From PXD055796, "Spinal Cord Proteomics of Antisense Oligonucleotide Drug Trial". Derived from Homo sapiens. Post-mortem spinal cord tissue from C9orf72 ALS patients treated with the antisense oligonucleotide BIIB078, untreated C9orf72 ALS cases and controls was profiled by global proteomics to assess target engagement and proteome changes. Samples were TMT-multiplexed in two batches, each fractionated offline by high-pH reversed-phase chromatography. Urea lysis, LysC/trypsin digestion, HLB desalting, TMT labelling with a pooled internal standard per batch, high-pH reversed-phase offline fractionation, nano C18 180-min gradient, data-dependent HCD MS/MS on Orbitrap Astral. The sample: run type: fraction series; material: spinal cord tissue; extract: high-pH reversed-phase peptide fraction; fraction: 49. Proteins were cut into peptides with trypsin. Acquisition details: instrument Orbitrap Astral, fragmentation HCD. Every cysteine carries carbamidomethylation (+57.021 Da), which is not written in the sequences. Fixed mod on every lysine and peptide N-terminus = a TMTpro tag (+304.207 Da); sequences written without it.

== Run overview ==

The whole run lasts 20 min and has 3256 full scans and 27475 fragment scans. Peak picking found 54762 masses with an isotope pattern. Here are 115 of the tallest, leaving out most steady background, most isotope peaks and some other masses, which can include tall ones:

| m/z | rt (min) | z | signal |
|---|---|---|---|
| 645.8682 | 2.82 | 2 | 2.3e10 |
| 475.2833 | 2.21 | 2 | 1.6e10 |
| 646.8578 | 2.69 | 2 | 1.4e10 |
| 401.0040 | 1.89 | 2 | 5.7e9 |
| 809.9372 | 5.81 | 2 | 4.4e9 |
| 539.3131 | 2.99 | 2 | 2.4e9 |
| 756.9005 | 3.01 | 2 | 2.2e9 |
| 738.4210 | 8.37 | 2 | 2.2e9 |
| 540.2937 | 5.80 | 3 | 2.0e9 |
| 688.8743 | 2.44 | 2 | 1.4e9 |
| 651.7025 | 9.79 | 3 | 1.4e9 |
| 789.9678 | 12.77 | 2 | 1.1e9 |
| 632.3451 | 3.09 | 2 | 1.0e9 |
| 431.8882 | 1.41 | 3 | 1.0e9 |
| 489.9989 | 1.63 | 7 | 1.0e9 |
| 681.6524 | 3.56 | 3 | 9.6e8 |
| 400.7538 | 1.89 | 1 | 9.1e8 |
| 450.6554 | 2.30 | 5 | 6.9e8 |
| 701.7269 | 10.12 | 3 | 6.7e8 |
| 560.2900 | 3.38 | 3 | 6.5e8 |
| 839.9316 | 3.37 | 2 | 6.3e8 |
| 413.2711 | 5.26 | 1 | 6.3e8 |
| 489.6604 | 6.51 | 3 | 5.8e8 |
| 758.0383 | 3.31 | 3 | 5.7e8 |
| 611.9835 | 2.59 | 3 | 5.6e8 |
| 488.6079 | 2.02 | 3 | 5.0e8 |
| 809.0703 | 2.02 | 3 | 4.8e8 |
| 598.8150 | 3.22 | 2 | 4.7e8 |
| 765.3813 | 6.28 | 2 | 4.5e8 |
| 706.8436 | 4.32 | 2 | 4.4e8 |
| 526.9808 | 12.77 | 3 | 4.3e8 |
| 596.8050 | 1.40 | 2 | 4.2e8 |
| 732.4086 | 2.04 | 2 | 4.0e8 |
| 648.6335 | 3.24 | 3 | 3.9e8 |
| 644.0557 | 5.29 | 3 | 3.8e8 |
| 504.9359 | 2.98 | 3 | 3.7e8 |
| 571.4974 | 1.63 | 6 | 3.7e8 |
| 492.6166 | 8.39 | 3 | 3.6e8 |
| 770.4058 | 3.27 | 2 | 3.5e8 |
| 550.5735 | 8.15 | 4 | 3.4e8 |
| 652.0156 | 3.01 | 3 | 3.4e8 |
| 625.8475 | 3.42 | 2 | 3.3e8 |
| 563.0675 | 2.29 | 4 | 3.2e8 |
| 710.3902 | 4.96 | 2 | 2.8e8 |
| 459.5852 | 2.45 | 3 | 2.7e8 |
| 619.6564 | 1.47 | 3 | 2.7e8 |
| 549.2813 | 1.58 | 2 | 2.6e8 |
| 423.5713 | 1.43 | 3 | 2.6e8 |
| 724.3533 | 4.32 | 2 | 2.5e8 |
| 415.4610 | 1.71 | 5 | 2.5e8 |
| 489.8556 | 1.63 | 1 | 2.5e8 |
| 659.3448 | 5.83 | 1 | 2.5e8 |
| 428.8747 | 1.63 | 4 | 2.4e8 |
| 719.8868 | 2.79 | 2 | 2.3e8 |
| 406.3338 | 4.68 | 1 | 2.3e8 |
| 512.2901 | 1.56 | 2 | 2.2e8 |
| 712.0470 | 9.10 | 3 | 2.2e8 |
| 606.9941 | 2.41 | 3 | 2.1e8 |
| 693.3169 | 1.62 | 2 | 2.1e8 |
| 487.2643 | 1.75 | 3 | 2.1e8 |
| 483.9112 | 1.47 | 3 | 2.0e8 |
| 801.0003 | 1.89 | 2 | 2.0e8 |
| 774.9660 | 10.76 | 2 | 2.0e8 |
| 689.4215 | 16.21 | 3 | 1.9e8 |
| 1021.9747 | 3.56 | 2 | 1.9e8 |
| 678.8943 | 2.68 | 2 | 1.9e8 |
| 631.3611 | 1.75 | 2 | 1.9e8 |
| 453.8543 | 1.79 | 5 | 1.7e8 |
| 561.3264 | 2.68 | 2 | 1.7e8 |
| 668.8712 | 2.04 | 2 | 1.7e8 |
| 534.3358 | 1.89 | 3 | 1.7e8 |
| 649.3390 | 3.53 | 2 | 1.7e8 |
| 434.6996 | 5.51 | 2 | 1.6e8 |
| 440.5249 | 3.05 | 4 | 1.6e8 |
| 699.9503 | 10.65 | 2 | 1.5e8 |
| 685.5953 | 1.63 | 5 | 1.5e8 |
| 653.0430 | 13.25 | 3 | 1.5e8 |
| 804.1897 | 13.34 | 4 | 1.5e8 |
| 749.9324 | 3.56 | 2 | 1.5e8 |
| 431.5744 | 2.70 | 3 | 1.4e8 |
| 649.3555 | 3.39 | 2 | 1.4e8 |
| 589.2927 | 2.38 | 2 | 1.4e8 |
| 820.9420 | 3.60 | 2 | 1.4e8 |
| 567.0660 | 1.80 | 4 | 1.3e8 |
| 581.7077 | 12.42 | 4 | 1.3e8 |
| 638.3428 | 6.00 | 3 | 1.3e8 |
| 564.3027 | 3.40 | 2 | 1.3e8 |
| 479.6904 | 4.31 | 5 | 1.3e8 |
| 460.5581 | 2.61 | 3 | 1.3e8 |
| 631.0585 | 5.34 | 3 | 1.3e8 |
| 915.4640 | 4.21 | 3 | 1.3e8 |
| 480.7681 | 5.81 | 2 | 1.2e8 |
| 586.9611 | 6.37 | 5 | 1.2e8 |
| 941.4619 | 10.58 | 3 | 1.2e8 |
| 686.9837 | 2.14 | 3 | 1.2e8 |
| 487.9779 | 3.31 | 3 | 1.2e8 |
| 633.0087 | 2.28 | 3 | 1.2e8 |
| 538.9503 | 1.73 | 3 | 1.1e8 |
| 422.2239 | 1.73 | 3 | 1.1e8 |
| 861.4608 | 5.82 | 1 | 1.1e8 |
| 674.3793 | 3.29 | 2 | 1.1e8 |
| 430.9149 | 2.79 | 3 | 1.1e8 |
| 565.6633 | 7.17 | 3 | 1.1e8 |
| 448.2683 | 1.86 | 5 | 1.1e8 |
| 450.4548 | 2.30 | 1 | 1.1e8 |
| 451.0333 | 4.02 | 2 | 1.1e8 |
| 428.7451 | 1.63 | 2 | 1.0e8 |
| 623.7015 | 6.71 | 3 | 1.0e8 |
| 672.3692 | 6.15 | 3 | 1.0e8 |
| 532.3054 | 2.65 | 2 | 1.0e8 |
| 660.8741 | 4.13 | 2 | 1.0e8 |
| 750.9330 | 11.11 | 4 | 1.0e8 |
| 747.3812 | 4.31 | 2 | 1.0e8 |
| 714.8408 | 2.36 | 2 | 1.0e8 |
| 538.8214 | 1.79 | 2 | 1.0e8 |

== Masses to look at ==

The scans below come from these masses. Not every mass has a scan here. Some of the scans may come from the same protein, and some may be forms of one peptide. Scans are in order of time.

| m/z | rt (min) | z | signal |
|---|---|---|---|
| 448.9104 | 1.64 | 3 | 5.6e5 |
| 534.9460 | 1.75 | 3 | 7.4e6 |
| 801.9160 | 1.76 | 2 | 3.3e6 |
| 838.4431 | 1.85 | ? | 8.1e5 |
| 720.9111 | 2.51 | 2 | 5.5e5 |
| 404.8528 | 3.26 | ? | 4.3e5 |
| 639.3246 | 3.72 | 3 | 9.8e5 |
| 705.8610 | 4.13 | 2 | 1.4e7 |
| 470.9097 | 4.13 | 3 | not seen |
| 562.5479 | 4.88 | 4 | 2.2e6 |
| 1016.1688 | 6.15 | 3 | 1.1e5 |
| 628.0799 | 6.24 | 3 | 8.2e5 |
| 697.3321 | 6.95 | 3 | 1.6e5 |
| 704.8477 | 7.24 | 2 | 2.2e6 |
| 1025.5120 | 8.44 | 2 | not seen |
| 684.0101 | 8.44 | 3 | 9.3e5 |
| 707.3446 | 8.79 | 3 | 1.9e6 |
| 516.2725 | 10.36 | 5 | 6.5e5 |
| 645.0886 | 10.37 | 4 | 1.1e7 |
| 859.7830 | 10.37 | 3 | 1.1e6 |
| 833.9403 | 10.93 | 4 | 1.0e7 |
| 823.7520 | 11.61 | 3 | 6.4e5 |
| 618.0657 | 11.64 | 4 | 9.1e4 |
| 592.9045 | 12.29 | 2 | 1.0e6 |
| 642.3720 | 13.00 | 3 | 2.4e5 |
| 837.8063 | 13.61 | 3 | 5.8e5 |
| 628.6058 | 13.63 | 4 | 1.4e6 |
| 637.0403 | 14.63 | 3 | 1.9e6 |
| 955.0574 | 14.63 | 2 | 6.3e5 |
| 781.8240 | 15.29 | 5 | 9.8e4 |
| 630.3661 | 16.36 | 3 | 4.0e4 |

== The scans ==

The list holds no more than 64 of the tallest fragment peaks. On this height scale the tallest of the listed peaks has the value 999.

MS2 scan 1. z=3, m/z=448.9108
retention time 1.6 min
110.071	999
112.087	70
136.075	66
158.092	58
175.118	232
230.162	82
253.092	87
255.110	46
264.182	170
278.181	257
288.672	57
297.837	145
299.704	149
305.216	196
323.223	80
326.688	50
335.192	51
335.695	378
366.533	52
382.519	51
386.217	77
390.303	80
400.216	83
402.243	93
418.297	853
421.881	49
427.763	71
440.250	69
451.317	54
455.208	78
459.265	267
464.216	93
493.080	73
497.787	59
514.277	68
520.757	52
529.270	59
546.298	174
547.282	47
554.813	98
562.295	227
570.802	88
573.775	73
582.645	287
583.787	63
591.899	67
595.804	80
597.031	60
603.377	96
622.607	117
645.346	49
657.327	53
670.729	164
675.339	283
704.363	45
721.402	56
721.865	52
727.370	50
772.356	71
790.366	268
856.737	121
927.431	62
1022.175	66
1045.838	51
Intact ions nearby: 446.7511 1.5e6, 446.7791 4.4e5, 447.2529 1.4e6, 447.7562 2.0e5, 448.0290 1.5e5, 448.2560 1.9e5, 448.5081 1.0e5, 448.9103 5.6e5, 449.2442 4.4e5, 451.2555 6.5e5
Fragment ions: 175.118 y1 +R | 402.243 y3 +LN | 459.265 y4 +G | 546.298 y5 +S | 675.339 y6 +E | 790.366 y7 +D | 927.431 y8 +H | 464.216 y8++ | 418.297 b1 +L | 278.181 b2++ +H | 335.695 b3++ +D | 400.216 b4++ +E | 158.092 y1-NH3 | 529.270 y5-NH3 | 657.327 y6-H2O | 772.356 y7-H2O | 455.208 y8-H2O++ | 326.688 b3-H2O++ | 390.303 a1 | 253.092 int(HD) | 110.071 H immonium | 112.087 R-NH3 immonium
ID: LHDESGLNR
Match confidence: almost certain, 99%
Protein: Septin-2 (SEPTIN2, Q15019)

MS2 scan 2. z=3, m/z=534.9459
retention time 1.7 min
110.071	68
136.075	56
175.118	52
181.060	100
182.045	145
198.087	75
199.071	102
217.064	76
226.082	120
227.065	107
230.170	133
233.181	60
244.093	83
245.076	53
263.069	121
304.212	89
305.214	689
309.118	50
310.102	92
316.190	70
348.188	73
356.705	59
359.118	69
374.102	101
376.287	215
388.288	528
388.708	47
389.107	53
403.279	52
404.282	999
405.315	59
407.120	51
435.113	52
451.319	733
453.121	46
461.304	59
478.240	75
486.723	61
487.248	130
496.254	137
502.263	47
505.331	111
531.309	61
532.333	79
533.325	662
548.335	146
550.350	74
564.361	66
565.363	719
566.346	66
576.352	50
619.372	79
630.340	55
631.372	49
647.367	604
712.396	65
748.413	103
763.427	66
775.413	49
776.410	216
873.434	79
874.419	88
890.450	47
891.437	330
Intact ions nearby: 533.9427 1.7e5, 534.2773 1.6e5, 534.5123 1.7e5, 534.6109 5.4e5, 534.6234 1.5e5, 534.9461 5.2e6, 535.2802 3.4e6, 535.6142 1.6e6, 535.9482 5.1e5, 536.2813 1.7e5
Fragment ions: 451.319 y1 +K | 565.363 y2 +N | 712.396 y3 +M(ox) | 356.705 y3++ | 404.282 b1 +V | 533.325 b2 +E | 647.367 b3 +N | 776.410 b4 +E | 891.437 b5 +D | 548.335 y2-NH3 | 348.188 y3-NH3++ | 763.427 y4-CH4SO | 630.340 b3-NH3 | 873.434 b5-H2O | 376.287 a1 | 505.331 a2 | 619.372 a3 | 748.413 a4 | 226.082 int(EN-H2O) | 227.065 int(ED-H2O) | 244.093 int(EN) | 245.076 int(ED) | 263.069 int(DM(ox)) | 359.118 int(NED) | 305.214 cleaved tag
ID: VENEDM(ox)NK
Match confidence: almost certain, 99%
Protein: Septin-2 (SEPTIN2, Q15019)

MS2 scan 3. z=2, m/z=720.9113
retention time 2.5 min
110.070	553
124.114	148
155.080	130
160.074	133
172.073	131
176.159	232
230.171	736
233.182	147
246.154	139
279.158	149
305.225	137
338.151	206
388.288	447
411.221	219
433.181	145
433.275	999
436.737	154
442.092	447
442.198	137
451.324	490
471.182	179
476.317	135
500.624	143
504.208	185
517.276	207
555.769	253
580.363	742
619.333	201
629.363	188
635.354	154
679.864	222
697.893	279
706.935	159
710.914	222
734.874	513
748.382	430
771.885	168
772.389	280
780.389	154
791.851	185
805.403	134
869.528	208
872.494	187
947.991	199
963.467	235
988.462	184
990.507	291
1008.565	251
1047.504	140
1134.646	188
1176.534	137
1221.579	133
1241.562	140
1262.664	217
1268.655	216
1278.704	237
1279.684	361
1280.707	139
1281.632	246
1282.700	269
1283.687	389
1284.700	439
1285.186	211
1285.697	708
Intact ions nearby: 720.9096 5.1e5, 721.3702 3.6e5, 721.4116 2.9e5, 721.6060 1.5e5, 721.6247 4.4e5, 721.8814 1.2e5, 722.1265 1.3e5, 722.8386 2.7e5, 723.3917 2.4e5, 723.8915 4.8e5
Fragment ions: 451.324 y1 +K | 580.363 y2 +E | 1008.565 y6 | 433.275 b1 +Q | 619.333 b3 +AD | 748.382 b4 +E | 990.507 b6 +IE | 476.317 a2
ID: QADEIEK
Match confidence: about even, 40%
Protein: Actin-related protein 2/3 complex subunit 4 (ARPC4, P59998), if the peptide is right

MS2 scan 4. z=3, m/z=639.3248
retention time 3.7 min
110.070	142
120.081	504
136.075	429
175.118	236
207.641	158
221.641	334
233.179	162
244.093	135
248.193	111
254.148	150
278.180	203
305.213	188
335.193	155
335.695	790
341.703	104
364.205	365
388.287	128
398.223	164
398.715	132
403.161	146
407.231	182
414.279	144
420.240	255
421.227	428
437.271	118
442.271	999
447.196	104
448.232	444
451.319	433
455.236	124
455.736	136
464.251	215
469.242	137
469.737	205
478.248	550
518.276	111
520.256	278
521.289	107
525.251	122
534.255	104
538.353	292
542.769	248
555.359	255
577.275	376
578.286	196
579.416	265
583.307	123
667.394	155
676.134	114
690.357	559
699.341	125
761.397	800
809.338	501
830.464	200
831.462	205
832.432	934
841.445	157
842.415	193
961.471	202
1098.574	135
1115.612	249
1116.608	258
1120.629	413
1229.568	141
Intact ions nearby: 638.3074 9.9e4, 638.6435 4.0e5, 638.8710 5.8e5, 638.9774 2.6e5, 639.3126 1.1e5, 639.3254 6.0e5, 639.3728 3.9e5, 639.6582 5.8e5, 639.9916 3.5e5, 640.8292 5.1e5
Fragment ions: 175.118 y1 +R | 448.232 y3 +CL | 577.275 y4 +E | 690.357 y5 +L | 761.397 y6 +A | 832.432 y7 +A | 961.471 y8 +E | 442.271 b1 +H | 221.641 b1++ | 555.359 b2 +L | 278.180 b2++ | 335.695 b3++ +D | 364.205 b4++ +G | 841.445 b5 +N | 421.227 b5++ | 478.248 b6++ +N | 542.769 b7++ +E | 578.286 b8++ +A | 469.242 b6-H2O++ | 469.737 b6-NH3++ | 534.255 b7-NH3++ | 414.279 a1 | 244.093 int(NE) | 403.161 int(LEC) | 110.070 H immonium | 305.213 cleaved tag
ID: HLDGNNEAALECLR
Match confidence: almost certain, 99%
Protein: Interferon-induced protein with tetratricopeptide repeats 3 (IFIT3, O14879)

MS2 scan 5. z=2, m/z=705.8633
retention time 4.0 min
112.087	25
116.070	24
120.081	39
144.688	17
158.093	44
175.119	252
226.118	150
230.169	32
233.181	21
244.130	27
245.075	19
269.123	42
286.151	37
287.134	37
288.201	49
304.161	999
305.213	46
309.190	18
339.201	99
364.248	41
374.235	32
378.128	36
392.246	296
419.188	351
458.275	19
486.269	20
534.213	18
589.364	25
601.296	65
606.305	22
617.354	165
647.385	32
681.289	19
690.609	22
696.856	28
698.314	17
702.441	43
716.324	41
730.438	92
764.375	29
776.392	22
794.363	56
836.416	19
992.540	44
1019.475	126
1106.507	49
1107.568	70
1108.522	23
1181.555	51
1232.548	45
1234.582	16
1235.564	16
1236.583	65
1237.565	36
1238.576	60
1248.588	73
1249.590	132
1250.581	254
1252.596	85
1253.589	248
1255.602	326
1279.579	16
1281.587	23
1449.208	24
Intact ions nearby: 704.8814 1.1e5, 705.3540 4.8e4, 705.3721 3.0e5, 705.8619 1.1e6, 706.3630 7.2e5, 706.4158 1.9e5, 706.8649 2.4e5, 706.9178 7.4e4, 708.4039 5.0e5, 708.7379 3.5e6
Fragment ions: 175.119 y1 +R | 304.161 y2 +E | 419.188 y3 +D | 534.213 y4 +D | 681.289 y5 +F | 794.363 y6 +I | 1019.475 y8 +PQ | 392.246 b1 +S | 617.354 b3 +PQ | 730.438 b4 +I | 992.540 b6 +FD | 1107.568 b7 +D | 1236.583 b8 +E | 158.093 y1-NH3 | 286.151 y2-H2O | 287.134 y2-NH3 | 364.248 a1 | 589.364 a3 | 702.441 a4 | 696.856 precursor-H2O++ | 226.118 int(PQ) | 245.075 int(DE) | 339.201 int(PQI) | 378.128 int(FDD) | 486.269 int(PQIF) | 601.296 int(PQIFD) | 716.324 int(PQIFDD) | 112.087 R-NH3 immonium | 120.081 F immonium | 305.213 cleaved tag
ID: SPQIFDDER
Match confidence: almost certain, 99%
Protein: Unconventional myosin-Id (MYO1D, O94832)

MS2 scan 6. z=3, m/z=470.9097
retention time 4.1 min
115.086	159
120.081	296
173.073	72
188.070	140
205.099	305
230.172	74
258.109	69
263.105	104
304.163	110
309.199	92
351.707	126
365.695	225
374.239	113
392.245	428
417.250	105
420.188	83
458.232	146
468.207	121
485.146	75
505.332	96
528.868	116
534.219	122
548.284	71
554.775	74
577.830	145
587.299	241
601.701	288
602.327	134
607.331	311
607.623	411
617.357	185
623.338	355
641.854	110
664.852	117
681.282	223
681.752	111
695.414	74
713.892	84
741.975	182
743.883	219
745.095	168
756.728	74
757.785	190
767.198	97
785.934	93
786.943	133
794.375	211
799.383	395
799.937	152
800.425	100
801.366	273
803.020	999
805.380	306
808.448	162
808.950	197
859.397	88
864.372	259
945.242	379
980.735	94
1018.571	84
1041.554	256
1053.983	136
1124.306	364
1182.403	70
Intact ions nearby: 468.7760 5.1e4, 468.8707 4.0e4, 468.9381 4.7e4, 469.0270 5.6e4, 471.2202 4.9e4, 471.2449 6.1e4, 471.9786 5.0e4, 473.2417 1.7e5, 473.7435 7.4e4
The same neutral mass as scan 5, at another charge and at about the same time. Shared peaks include scan 5's b1, b3, y2, y4, y5 and y6.
Fragment ions: 304.163 y2 +ER | 534.219 y4 +DD | 681.282 y5 +F | 794.375 y6 +I | 392.245 b1 +S | 617.357 b3 +PQ | 120.081 F immonium
ID: SPQIFDDER
Match confidence: highly likely, 90%
Protein: Unconventional myosin-Id (MYO1D, O94832)

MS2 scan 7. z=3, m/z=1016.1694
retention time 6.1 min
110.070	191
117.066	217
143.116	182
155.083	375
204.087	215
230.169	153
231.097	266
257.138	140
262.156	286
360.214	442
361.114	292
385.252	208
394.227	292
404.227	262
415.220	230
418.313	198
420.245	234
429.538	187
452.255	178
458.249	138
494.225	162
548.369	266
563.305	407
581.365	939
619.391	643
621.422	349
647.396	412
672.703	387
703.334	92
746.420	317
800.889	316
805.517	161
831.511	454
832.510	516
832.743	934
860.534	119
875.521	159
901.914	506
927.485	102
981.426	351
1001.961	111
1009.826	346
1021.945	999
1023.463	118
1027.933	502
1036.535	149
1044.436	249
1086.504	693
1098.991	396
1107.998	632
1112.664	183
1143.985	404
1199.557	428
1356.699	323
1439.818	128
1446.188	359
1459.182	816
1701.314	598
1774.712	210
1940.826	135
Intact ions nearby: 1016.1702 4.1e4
Fragment ions: 404.227 y3 +QTR | 1356.699 y8 | 800.889 y10++ +ED | 901.914 y12++ +SD | 1001.961 y14++ +AE | 1107.998 y16++ +PD | 581.365 b2 +IY | 831.511 b4 +HL | 1098.991 y16-H2O++ | 1009.826 precursor-H2O+++ | 110.070 H immonium | 832.510 b4 M+1
ID: IYHLPDAESDEDEDFKEQTR with an M+1 precursor
Match confidence: about even, 60%
Protein: Septin-2 (SEPTIN2, Q15019), if the peptide is right

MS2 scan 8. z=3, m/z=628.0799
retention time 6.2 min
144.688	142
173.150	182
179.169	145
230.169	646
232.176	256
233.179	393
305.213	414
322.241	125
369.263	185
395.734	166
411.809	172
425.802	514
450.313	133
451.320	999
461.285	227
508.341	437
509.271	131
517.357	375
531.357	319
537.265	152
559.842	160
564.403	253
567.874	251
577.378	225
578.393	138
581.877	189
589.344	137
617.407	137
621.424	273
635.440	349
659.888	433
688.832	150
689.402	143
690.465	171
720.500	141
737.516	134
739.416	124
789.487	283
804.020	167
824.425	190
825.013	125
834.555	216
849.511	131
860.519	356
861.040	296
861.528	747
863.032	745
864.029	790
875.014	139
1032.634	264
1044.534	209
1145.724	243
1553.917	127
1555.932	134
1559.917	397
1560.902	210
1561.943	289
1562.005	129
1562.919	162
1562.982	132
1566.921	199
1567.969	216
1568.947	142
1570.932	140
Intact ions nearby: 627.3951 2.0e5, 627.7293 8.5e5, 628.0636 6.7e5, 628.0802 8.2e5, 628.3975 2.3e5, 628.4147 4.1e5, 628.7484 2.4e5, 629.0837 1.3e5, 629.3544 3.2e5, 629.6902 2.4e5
Fragment ions: 451.320 y1 +K | 508.341 y2 +G | 621.424 y3 +L | 720.500 y4 +V | 1032.634 y7 +PNT | 1145.724 y8 +L | 737.516 b1 +K | 369.263 b1++ | 425.802 b2++ +L | 531.357 b4++ +PN | 581.877 b5++ +T | 305.213 cleaved tag
ID: KLPNTVLGK
Match confidence: almost certain, 99%
Protein: EH domain-containing protein 1 (EHD1, Q9H4M9)

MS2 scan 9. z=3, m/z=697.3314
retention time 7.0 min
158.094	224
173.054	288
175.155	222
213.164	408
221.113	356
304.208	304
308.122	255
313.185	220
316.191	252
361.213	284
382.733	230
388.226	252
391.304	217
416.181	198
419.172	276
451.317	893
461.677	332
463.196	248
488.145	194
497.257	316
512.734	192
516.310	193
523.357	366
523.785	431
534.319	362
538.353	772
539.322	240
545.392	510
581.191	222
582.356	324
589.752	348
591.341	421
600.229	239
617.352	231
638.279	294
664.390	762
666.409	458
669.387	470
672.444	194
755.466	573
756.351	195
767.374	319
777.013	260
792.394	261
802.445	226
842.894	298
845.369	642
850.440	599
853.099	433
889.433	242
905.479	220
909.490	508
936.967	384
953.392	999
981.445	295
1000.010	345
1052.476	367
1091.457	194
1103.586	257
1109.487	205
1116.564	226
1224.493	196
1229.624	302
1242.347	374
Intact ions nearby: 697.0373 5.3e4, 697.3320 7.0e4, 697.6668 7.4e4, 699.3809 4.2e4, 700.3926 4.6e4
Fragment ions: no assignments
ID: not identified

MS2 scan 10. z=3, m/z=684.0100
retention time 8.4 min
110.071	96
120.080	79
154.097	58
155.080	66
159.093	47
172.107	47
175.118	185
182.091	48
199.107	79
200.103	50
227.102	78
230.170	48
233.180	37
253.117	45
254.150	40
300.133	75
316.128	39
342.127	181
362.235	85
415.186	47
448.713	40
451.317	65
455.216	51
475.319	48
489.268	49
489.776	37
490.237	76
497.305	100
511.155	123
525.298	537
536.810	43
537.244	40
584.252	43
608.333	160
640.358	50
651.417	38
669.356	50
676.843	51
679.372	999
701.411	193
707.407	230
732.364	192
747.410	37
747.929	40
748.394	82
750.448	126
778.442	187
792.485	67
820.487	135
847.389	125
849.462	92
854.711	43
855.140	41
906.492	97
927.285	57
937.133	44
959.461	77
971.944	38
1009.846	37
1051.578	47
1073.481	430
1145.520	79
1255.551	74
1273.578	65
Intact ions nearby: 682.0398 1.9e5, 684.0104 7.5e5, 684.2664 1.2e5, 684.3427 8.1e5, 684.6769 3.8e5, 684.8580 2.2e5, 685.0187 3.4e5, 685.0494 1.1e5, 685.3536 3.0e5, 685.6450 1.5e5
Fragment ions: 175.118 y1 +R | 490.237 y3 +WE | 732.364 y5 +LE | 847.389 y6 +D | 1073.481 y8 +PE | 537.244 y8++ | 362.235 b1 +G | 525.298 b2 +Y | 679.372 b4 +PG | 778.442 b5 +V | 906.492 b6 +Q | 1255.551 y10-NH3 | 497.305 a2 | 750.448 a5 | 155.080 int(PG) | 172.107 int(QA-CO) | 199.107 int(PE-CO) | 200.103 int(QA) | 227.102 int(PE) | 254.150 int(PGV) | 316.128 int(EW) | 342.127 int(PED) | 584.252 int(PEDLE) | 159.093 W immonium
ID: GYPGVQAPEDLEWER
Match confidence: almost certain, 99%
Protein: Secretogranin-1 (CHGB, P05060)

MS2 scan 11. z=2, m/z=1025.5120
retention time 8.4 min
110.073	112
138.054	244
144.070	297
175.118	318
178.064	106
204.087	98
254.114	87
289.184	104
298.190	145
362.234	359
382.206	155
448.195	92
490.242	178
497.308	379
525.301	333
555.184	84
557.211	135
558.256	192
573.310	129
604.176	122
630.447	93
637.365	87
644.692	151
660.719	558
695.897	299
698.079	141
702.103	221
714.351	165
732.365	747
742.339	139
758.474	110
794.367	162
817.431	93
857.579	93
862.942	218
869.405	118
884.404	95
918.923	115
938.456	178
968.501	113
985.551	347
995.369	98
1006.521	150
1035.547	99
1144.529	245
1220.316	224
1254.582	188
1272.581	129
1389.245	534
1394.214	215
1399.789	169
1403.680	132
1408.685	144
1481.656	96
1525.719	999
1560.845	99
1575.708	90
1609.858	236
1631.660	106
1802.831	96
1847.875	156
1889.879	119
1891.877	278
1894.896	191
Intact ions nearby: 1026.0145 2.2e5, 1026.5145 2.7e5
The same neutral mass as scan 10, in a different charge state and at about the same time. Recurring here: that scan's b1, b2, y1, y3 and y5.
Fragment ions: 175.118 y1 +R | 490.242 y3 +WE | 732.365 y5 +LE | 1144.529 y9 | 1272.581 y10 +Q | 1525.719 y13 +PGV | 362.234 b1 +G | 525.301 b2 +Y | 714.351 y5-H2O | 1254.582 y10-H2O | 497.308 a2 | 382.206 int(PGVQ) | 558.256 int(LEWE)
ID: GYPGVQAPEDLEWER
Match confidence: almost certain, 99%
Protein: Secretogranin-1 (CHGB, P05060)

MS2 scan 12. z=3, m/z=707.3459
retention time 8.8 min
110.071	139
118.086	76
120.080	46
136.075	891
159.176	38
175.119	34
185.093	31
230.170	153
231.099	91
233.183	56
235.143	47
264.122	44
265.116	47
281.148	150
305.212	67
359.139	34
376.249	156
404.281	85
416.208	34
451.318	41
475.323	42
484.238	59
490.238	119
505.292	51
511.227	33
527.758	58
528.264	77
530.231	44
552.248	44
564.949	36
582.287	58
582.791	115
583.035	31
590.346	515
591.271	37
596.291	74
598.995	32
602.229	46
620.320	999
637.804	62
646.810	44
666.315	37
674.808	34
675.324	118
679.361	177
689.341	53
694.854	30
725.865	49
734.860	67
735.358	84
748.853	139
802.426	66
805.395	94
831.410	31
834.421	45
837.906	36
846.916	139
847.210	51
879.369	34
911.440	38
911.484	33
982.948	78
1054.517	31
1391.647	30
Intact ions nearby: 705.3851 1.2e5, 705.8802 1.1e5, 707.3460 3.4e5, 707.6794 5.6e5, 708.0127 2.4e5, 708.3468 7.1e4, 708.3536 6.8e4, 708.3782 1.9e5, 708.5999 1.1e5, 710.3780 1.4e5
Fragment ions: 118.086 y1 +V | 281.148 y2 +Y | 591.271 y10++ | 404.281 b1 +V | 475.323 b2 +A | 590.346 b3 +D | 802.426 b5 +PD | 1054.517 b7 +HD | 527.758 b7++ | 596.291 b8++ +H | 646.810 b9++ +T | 675.324 b10++ +G | 748.853 b11++ +F | 805.395 b12++ +L | 911.440 y8-H2O | 637.804 b9-H2O++ | 666.315 b10-H2O++ | 846.916 b13-H2O++ | 231.099 int(TE) | 602.229 int(PDHDH) | 110.071 H immonium | 120.080 F immonium | 136.075 Y immonium | 305.212 cleaved tag
ID: VADPDHDHTGFLTEYV
Match confidence: almost certain, 99%
Protein: Mitogen-activated protein kinase 1 (MAPK1, P28482)

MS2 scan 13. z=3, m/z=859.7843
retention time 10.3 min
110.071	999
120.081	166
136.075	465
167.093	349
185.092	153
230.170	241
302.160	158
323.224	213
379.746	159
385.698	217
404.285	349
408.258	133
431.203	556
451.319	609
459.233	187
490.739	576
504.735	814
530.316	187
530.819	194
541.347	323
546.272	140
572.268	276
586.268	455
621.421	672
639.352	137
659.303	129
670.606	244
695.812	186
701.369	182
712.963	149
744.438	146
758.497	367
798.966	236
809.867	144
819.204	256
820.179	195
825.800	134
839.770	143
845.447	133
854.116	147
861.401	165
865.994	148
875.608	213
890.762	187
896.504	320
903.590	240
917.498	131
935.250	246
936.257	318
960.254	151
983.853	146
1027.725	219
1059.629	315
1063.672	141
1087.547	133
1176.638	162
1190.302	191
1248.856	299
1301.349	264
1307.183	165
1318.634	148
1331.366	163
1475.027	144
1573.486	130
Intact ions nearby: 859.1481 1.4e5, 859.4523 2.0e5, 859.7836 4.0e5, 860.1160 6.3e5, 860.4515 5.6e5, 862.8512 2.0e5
Fragment ions: 451.319 y1 +K | 621.421 y3 +GL | 758.497 y4 +H | 379.746 y4++ | 408.258 y5++ +G | 1059.629 y7 +PF | 530.316 y7++ | 1087.547 y15++ | 404.285 b1 +V | 541.347 b2 +H | 701.369 b3 +C | 861.401 b4 +C | 431.203 b4++ | 504.735 b5++ +F | 586.268 b6++ +Y | 854.116 precursor-NH3+++ | 185.092 int(SP) | 110.071 H immonium | 120.081 F immonium | 136.075 Y immonium | 530.819 y7++ M+1
ID: VHCCFYFISPFGHGLK
Match confidence: almost certain, 99%
Protein: Septin-2 (SEPTIN2, Q15019)

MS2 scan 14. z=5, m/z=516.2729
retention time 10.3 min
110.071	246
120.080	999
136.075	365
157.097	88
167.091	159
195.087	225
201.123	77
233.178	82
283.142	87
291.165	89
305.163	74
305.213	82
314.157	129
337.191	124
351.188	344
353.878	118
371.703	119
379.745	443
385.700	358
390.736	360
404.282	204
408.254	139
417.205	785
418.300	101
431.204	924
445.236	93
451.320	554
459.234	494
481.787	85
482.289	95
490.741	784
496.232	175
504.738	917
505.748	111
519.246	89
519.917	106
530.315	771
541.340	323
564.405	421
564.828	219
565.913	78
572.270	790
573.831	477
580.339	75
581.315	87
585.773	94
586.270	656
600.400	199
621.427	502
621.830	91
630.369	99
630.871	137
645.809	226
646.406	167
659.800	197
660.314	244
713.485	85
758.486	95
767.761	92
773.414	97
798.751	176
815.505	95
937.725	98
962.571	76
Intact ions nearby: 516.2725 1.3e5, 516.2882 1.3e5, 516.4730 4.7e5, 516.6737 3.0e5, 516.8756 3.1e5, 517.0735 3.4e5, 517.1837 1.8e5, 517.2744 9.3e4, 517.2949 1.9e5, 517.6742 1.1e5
The same neutral mass as scan 13, in a different charge state and at about the same time. The peaks in common include scan 13's b5++, b6++, y1, y3, y4, y4++, y5++ and y7++.
Fragment ions: 451.320 y1 +K | 564.405 y2 +L | 621.427 y3 +G | 758.486 y4 +H | 379.745 y4++ | 815.505 y5 +G | 408.254 y5++ | 962.571 y6 +F | 481.787 y6++ | 530.315 y7++ +P | 353.878 y7+++ | 573.831 y8++ +S | 630.369 y9++ +I | 404.282 b1 +V | 541.340 b2 +H | 351.188 b3++ +C | 431.204 b4++ +C | 504.738 b5++ +F | 586.270 b6++ +Y | 659.800 b7++ +F | 564.828 y8-H2O++ | 167.091 int(GH-CO) | 195.087 int(GH) | 201.123 int(IS) | 496.232 int(PFGHG) | 110.071 H immonium | 120.080 F immonium | 136.075 Y immonium | 305.213 cleaved tag | 482.289 y6++ M+1 | 630.871 y9++ M+1
ID: VHCCFYFISPFGHGLK
Match confidence: almost certain, 99%
Protein: Septin-2 (SEPTIN2, Q15019)

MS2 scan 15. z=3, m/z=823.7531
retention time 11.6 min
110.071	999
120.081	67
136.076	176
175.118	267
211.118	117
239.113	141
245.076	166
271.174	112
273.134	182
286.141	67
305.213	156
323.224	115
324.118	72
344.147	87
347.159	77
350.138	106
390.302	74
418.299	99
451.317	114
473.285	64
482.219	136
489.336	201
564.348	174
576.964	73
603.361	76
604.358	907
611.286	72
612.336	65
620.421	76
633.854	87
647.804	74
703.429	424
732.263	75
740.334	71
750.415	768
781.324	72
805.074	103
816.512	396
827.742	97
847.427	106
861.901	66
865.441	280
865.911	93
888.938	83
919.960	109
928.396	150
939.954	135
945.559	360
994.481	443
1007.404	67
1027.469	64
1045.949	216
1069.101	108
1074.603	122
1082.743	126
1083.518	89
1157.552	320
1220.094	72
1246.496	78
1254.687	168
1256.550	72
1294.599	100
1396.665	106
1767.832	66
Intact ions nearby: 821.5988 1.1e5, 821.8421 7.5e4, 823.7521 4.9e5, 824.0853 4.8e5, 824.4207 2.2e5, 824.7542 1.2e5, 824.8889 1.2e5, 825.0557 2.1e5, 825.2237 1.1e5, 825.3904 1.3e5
Fragment ions: 175.118 y1 +R | 564.348 y4 +YII | 750.415 y6 +GE | 865.441 y7 +N(deam) | 994.481 y8 +E | 1157.552 y9 +Y | 1294.599 y10 +H | 647.804 y10++ | 418.299 b1 +L | 489.336 b2 +A | 604.358 b3 +D | 703.429 b4 +V | 816.512 b5 +L | 945.559 b6 +E | 1074.603 b7 +E | 888.938 b13++ | 271.174 y2-NH3 | 847.427 y7-H2O | 390.302 a1 | 211.118 int(TH-CO) | 239.113 int(TH) | 245.076 int(EN(deam)) | 286.141 int(ADV) | 110.071 H immonium | 136.076 Y immonium | 305.213 cleaved tag
ID: LADVLEETHYEN(deam)GEYIIR
Match confidence: almost certain, 99%
Protein: cGMP-dependent protein kinase 1 (PRKG1, Q13976)

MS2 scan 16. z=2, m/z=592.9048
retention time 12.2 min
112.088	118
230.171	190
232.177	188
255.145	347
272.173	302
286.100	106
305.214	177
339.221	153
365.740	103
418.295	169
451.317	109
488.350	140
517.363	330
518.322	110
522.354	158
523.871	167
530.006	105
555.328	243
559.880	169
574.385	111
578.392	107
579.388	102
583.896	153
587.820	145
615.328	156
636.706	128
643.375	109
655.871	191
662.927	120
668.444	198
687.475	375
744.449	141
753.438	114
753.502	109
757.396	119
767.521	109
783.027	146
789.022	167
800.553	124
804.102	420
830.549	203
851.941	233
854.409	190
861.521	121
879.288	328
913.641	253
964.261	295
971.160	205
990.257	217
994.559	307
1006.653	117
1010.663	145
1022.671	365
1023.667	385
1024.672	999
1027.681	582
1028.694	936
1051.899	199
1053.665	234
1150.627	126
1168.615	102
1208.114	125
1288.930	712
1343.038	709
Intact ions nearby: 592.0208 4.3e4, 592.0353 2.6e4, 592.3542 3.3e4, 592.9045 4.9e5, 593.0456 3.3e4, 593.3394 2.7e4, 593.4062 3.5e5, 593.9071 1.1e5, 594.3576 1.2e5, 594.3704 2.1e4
Fragment ions: 272.173 y2 +PR | 668.444 y6 | 767.521 y7 +V | 418.295 b1 +I | 517.363 b2 +V | 687.475 b4 +LG | 800.553 b5 +L | 913.641 b6 +L | 255.145 y2-NH3 | 583.896 precursor-H2O++ | 112.088 R-NH3 immonium | 305.214 cleaved tag
ID: IVLGLLPR
Match confidence: highly likely, 95%
Protein: Platelet-activating factor acetylhydrolase IB subunit alpha2 (PAFAH1B2, P68402)

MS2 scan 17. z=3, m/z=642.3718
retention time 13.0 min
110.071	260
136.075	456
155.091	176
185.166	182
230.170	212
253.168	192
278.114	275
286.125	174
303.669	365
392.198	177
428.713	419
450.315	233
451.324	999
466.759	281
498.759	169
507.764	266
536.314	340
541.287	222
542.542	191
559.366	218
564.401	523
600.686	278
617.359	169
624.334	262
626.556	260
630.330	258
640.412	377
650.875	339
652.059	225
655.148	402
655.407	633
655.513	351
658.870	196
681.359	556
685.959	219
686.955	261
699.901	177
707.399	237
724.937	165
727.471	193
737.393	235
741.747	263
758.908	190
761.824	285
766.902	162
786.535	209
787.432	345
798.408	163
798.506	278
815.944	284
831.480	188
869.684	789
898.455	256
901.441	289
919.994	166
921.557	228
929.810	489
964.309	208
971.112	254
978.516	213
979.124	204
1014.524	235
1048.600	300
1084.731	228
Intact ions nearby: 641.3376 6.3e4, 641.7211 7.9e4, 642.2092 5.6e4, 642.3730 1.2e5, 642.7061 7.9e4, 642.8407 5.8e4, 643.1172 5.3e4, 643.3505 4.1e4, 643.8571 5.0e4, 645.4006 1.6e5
Fragment ions: 451.324 y1 +K | 564.401 y2 +I | 727.471 y3 +Y | 798.506 y4 +A | 624.334 b3 +ATM(ox) | 901.441 b5 +YN | 1014.524 b6 +L | 136.075 Y immonium
ID: ATM(ox)YNLLAYIK
Match confidence: almost certain, 99%
Protein: Interferon-induced protein with tetratricopeptide repeats 3 (IFIT3, O14879)

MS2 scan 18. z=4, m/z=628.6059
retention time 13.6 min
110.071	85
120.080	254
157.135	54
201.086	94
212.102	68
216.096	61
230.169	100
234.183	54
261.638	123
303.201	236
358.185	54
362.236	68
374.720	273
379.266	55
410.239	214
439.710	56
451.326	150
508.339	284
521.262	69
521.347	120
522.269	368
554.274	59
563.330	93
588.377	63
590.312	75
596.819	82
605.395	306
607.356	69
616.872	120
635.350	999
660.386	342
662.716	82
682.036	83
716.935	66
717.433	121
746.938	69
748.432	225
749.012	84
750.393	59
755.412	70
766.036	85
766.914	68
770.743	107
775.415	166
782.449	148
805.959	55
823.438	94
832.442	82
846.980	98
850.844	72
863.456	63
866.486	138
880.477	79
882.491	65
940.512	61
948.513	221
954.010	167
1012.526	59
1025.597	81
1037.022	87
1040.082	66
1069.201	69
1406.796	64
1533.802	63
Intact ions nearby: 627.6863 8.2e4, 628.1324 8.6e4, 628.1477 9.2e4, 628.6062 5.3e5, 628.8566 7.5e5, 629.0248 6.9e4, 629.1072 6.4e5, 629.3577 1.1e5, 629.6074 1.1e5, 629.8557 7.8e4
Fragment ions: 451.326 y1 +K | 508.339 y2 +G | 605.395 y3 +P | 303.201 y3++ | 616.872 y8++ | 660.386 y9++ +S | 716.935 y10++ +L | 782.449 y11++ +M | 846.980 y12++ +E | 882.491 y13++ +A | 362.236 b1 +G | 522.269 b2 +C | 635.350 b3 +I | 748.432 b4 +L | 948.513 b6 +AE | 775.415 b11++ | 880.477 b13++ +PI | 954.010 b14++ +F | 588.377 y3-NH3 | 607.356 a3 | 201.086 int(AE) | 358.185 int(SNR) | 120.080 F immonium
ID: GCILAEMLSNRPIFPGK
Match confidence: almost certain, 99%
Protein: Mitogen-activated protein kinase 1 (MAPK1, P28482) (or a close relative)

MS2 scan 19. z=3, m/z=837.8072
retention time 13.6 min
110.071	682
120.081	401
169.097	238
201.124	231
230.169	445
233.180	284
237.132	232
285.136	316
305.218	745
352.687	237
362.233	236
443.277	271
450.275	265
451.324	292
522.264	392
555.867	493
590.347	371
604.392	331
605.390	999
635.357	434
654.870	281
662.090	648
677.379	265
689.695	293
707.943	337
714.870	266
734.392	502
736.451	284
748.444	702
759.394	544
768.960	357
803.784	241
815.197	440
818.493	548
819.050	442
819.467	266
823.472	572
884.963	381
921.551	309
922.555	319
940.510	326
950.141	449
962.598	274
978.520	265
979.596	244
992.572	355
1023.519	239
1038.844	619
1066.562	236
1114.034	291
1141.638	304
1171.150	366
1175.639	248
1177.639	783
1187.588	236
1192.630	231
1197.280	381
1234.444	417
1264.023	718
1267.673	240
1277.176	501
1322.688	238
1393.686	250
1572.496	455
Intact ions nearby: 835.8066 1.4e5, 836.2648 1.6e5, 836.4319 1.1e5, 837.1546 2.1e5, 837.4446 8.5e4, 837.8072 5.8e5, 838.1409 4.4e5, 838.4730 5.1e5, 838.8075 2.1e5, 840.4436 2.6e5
Same neutral mass as scan 18, in a different charge state and at about the same time. The peaks in common include scan 18's b1, b2, b3, b4, y1 and y3.
Fragment ions: 451.324 y1 +K | 605.390 y3 +PG | 962.598 y6 +PIF | 362.233 b1 +G | 522.264 b2 +C | 635.357 b3 +I | 748.444 b4 +L | 819.467 b5 +A | 1192.630 b8 +EML | 1393.686 b10 +SN | 1066.562 y16-H2O++ | 120.081 F immonium
ID: GCILAEMLSNRPIFPGK
Match confidence: almost certain, 99%
Protein: Mitogen-activated protein kinase 1 (MAPK1, P28482) (or a close relative)

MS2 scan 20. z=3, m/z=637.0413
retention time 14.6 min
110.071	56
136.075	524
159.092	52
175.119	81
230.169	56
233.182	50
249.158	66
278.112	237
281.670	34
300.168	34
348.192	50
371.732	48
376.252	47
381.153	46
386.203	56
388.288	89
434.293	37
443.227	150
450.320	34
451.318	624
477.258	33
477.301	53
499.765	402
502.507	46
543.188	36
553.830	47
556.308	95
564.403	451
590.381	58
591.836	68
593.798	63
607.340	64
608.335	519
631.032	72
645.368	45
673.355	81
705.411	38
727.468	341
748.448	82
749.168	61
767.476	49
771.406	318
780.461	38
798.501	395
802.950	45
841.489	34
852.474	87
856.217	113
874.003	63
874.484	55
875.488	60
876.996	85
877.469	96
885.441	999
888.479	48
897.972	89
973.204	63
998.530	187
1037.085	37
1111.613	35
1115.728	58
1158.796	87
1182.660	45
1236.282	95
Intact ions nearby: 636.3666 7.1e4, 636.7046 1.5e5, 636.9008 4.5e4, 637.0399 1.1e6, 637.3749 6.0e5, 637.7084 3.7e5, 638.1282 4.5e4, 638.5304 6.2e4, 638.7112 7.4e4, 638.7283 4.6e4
Relative to scan 17, this peptide measures about 15.99 Da lighter. Shared peaks include that scan's y1, y2, y3 and y4. Moved by the same mass: that scan's b3 to 608.335, b5 to 885.441, b6 to 998.530.
Fragment ions: 451.318 y1 +K | 564.403 y2 +I | 727.468 y3 +Y | 798.501 y4 +A | 376.252 b1 +A | 477.301 b2 +T | 608.335 b3 +M | 771.406 b4 +Y | 885.441 b5 +N | 998.530 b6 +L | 1111.613 b7 +L | 1182.660 b8 +A | 434.293 y1-NH3 | 631.032 precursor-H2O+++ | 278.112 int(YN) | 348.192 int(LAY) | 136.075 Y immonium
ID: ATMYNLLAYIK
Match confidence: almost certain, 99%
Protein: Interferon-induced protein with tetratricopeptide repeats 3 (IFIT3, O14879)

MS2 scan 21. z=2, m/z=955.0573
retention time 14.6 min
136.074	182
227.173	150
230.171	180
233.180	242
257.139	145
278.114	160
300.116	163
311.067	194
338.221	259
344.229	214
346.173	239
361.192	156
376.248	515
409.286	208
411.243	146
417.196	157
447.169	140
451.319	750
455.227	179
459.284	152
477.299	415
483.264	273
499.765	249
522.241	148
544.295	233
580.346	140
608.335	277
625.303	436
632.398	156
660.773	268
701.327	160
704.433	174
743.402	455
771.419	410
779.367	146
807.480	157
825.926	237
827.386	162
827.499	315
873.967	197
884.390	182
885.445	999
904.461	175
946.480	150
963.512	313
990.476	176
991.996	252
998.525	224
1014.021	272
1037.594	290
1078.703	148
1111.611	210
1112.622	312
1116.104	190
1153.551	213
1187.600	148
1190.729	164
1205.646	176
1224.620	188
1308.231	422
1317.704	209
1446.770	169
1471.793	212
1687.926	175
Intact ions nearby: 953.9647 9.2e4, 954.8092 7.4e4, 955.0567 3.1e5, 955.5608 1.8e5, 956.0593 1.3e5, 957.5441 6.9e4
The same neutral mass as scan 20, at another charge and at about the same time. Shared peaks include scan 20's b1, b2, b3, b5, b6, b7 and y1.
Fragment ions: 451.319 y1 +K | 376.248 b1 +A | 477.299 b2 +T | 608.335 b3 +M | 885.445 b5 +YN | 998.525 b6 +L | 1111.611 b7 +L | 459.284 b2-H2O | 580.346 a3 | 522.241 int(MYNL) | 136.074 Y immonium
ID: ATMYNLLAYIK
Match confidence: almost certain, 99%
Protein: Interferon-induced protein with tetratricopeptide repeats 3 (IFIT3, O14879)

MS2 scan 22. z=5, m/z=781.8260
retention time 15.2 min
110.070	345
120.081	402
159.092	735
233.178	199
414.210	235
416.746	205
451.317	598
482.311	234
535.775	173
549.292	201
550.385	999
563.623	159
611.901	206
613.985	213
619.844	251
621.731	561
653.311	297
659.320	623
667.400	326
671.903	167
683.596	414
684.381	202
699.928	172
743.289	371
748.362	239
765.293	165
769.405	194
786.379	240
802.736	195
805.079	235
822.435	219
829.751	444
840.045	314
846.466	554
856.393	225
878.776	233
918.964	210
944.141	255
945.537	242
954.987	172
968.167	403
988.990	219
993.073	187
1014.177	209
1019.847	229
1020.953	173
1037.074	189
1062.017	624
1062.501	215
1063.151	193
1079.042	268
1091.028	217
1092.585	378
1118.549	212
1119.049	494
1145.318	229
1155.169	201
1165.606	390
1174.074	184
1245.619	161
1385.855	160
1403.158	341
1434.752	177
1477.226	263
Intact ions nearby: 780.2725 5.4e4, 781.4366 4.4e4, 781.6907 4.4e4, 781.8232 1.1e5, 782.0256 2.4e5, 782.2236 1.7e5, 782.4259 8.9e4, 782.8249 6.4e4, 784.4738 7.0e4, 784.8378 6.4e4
Fragment ions: 451.317 y1 +K | 550.385 y2 +V | 414.210 b4++ | 659.320 b14+++ | 1062.017 b15++ +F | 1118.549 b16++ +I | 110.070 H immonium | 120.081 F immonium | 159.092 W immonium | 1119.049 b16++ M+1
ID: CPHQLEPHQIQGMDFIHIFPVVQWLVK
Match confidence: about even, 60%
Protein: Coiled-coil domain-containing protein 93 (CCDC93, Q567U6), if the peptide is right

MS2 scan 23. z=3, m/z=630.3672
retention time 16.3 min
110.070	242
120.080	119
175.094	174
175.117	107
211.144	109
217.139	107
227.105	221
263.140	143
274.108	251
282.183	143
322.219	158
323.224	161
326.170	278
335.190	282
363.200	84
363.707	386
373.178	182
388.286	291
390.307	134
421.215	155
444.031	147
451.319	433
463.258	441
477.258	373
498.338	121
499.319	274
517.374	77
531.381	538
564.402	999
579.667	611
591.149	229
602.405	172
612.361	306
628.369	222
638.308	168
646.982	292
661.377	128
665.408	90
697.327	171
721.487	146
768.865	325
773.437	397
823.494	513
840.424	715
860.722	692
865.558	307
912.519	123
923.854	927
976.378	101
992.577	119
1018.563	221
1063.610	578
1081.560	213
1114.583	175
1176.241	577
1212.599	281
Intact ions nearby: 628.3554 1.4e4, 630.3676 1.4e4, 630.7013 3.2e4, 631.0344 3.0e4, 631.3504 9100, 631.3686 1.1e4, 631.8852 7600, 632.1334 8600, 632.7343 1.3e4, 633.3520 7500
Fragment ions: 451.319 y1 +K | 564.402 y2 +L | 865.558 y5 +GML | 840.424 b4 | 1081.560 b7 +IAG | 1212.599 b8 +M | 390.307 a1 | 120.080 F immonium
ID: LFCDIAGMLLK
Match confidence: almost certain, 99%
Protein: Mitogen-activated protein kinase kinase kinase 4 (MAP3K4, Q9Y6R4)

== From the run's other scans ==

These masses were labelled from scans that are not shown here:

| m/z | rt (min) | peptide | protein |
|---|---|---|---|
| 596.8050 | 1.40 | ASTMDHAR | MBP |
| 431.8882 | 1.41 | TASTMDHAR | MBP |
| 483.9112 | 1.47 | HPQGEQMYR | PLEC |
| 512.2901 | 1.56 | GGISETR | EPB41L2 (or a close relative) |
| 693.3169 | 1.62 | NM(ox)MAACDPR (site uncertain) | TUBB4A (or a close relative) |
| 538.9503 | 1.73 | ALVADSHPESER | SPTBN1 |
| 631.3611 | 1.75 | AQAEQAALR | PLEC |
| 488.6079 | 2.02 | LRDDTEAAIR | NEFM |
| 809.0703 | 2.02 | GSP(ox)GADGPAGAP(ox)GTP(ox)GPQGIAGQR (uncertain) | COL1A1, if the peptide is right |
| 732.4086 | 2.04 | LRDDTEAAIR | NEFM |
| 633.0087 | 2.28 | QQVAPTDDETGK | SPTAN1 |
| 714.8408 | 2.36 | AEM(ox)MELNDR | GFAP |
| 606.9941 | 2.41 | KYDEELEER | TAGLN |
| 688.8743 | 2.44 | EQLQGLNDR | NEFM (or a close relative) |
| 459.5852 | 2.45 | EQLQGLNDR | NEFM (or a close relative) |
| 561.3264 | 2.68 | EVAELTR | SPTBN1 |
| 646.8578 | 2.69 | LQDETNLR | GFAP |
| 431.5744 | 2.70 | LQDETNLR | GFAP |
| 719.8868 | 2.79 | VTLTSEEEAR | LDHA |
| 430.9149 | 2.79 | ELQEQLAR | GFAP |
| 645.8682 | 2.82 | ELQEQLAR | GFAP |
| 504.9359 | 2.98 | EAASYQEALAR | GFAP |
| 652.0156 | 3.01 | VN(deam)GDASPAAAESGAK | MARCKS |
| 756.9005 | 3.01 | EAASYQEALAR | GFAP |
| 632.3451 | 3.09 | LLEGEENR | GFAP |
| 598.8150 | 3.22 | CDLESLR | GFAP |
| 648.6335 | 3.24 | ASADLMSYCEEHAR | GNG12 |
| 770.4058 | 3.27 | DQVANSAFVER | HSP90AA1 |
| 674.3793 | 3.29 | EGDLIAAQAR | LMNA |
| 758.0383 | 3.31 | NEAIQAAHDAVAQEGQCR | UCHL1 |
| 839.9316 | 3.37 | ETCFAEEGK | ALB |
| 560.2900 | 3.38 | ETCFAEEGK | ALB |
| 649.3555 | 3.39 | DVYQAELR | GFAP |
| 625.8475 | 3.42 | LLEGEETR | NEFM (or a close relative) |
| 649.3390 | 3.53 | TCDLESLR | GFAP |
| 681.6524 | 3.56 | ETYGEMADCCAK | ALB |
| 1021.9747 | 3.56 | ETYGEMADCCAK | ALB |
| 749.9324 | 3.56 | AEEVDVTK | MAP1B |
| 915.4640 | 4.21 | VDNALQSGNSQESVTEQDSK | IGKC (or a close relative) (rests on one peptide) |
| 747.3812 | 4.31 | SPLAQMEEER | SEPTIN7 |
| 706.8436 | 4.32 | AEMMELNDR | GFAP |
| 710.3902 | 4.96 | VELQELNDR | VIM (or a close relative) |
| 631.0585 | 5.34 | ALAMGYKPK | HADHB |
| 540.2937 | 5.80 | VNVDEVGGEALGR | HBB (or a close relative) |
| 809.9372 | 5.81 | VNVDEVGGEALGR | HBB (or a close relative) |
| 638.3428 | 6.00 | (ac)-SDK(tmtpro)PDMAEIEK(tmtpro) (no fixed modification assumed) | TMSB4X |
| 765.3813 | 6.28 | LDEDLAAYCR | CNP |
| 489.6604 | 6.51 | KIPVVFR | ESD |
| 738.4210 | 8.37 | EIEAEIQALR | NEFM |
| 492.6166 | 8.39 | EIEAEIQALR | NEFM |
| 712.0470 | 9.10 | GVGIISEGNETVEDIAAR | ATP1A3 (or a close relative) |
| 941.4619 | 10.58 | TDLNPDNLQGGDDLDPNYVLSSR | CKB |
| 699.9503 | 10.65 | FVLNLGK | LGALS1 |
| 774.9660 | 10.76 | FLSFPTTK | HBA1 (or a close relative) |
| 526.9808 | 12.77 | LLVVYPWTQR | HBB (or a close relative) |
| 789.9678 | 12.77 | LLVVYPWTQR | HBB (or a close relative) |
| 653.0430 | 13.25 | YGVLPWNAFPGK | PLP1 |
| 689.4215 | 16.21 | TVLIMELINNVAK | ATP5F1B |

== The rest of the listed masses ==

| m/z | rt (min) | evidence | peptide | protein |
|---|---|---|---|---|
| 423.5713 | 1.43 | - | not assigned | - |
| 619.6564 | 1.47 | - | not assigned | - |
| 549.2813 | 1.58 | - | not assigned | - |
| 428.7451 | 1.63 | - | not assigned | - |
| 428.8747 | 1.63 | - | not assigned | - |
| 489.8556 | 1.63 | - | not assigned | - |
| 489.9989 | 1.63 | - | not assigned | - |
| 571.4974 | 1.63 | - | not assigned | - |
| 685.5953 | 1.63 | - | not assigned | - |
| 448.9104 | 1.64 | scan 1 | LHDESGLNR | SEPTIN2 |
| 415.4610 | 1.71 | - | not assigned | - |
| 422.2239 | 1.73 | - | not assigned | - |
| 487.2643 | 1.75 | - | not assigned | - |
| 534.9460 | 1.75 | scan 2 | VENEDM(ox)NK | SEPTIN2 |
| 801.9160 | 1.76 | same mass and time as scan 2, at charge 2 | VENEDM(ox)NK | SEPTIN2 |
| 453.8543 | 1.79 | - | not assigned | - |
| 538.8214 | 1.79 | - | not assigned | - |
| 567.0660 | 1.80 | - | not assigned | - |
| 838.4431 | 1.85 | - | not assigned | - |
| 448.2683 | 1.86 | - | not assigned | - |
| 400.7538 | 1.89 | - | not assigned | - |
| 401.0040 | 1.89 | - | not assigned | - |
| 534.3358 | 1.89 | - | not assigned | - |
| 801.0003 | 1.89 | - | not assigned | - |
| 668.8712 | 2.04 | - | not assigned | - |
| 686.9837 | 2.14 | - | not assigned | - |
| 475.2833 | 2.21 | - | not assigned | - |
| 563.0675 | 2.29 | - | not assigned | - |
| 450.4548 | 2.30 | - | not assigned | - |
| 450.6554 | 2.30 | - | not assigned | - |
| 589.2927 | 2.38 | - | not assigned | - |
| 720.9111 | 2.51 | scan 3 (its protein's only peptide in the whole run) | QADEIEK (only a guess) | ARPC4, if the peptide is right (rests on one peptide) |
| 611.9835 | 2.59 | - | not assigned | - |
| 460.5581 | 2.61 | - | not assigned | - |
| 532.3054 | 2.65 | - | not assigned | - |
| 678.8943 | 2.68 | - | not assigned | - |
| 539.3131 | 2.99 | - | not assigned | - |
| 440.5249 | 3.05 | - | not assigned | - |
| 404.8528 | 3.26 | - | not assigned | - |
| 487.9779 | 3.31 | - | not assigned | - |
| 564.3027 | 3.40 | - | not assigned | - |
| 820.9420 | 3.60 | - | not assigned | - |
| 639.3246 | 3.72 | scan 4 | HLDGNNEAALECLR | IFIT3 |
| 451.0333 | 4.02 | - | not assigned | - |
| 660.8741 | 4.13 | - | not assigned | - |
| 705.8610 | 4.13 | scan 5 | SPQIFDDER | MYO1D |
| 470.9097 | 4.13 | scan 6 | SPQIFDDER | MYO1D |
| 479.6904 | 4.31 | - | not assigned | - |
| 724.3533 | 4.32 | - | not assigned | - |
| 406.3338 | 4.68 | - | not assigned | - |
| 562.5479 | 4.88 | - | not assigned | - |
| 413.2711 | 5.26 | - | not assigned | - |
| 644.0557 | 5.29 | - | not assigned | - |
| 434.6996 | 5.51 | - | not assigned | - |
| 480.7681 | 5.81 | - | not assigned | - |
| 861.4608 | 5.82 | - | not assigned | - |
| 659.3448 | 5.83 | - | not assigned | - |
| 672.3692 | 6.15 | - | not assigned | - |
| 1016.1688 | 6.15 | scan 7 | IYHLPDAESDEDEDFKEQTR with an M+1 precursor (uncertain) | SEPTIN2, if the peptide is right |
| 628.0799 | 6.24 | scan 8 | KLPNTVLGK | EHD1 |
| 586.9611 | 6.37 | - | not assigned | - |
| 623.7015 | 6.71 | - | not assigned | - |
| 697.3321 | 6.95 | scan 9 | not assigned | - |
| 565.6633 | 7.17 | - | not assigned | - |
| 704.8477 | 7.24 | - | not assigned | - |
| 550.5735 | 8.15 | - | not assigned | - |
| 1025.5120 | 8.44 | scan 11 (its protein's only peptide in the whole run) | GYPGVQAPEDLEWER | CHGB (rests on one peptide) |
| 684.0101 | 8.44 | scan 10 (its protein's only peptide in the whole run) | GYPGVQAPEDLEWER | CHGB (rests on one peptide) |
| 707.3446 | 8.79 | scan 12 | VADPDHDHTGFLTEYV | MAPK1 |
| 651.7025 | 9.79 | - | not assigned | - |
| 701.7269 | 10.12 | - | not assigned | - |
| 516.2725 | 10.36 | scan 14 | VHCCFYFISPFGHGLK | SEPTIN2 |
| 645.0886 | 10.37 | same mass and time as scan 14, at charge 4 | VHCCFYFISPFGHGLK | SEPTIN2 |
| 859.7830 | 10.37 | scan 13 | VHCCFYFISPFGHGLK | SEPTIN2 |
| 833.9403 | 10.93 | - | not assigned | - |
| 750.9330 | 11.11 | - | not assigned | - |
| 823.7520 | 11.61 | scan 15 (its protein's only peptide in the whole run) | LADVLEETHYEN(deam)GEYIIR | PRKG1 (rests on one peptide) |
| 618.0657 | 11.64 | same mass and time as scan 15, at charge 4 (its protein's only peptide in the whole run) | LADVLEETHYEN(deam)GEYIIR | PRKG1 (rests on one peptide) |
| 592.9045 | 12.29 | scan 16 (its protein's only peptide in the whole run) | IVLGLLPR | PAFAH1B2 (rests on one peptide) |
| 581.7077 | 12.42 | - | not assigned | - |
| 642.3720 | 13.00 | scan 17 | ATM(ox)YNLLAYIK | IFIT3 |
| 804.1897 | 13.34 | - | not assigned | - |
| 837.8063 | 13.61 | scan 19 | GCILAEMLSNRPIFPGK | MAPK1 (or a close relative) |
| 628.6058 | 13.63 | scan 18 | GCILAEMLSNRPIFPGK | MAPK1 (or a close relative) |
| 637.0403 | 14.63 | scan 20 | ATMYNLLAYIK | IFIT3 |
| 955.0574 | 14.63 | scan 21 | ATMYNLLAYIK | IFIT3 |
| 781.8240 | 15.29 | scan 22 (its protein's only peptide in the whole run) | CPHQLEPHQIQGMDFIHIFPVVQWLVK (uncertain) | CCDC93, if the peptide is right (rests on one peptide) |
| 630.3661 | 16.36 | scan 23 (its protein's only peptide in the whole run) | LFCDIAGMLLK | MAP3K4 (rests on one peptide) |

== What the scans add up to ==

- Scans 1, 2, 13 and 14: 3 peptides of Septin-2 (SEPTIN2, Q15019). These scans cover residues 130-138, 146-161 and 311-318 of its 361 residues. Scan 7 may belong here too.
- Scans 4, 17, 20 and 21: 2 peptides of Interferon-induced protein with tetratricopeptide repeats 3 (IFIT3, O14879). These scans cover residues 51-75 of its 490 residues.
- Scans 12, 18 and 19: 2 peptides of Mitogen-activated protein kinase 1 (MAPK1, P28482). These scans cover residues 173-188 and 215-231 of its 360 residues. 1 of the peptides could also come from a close relative.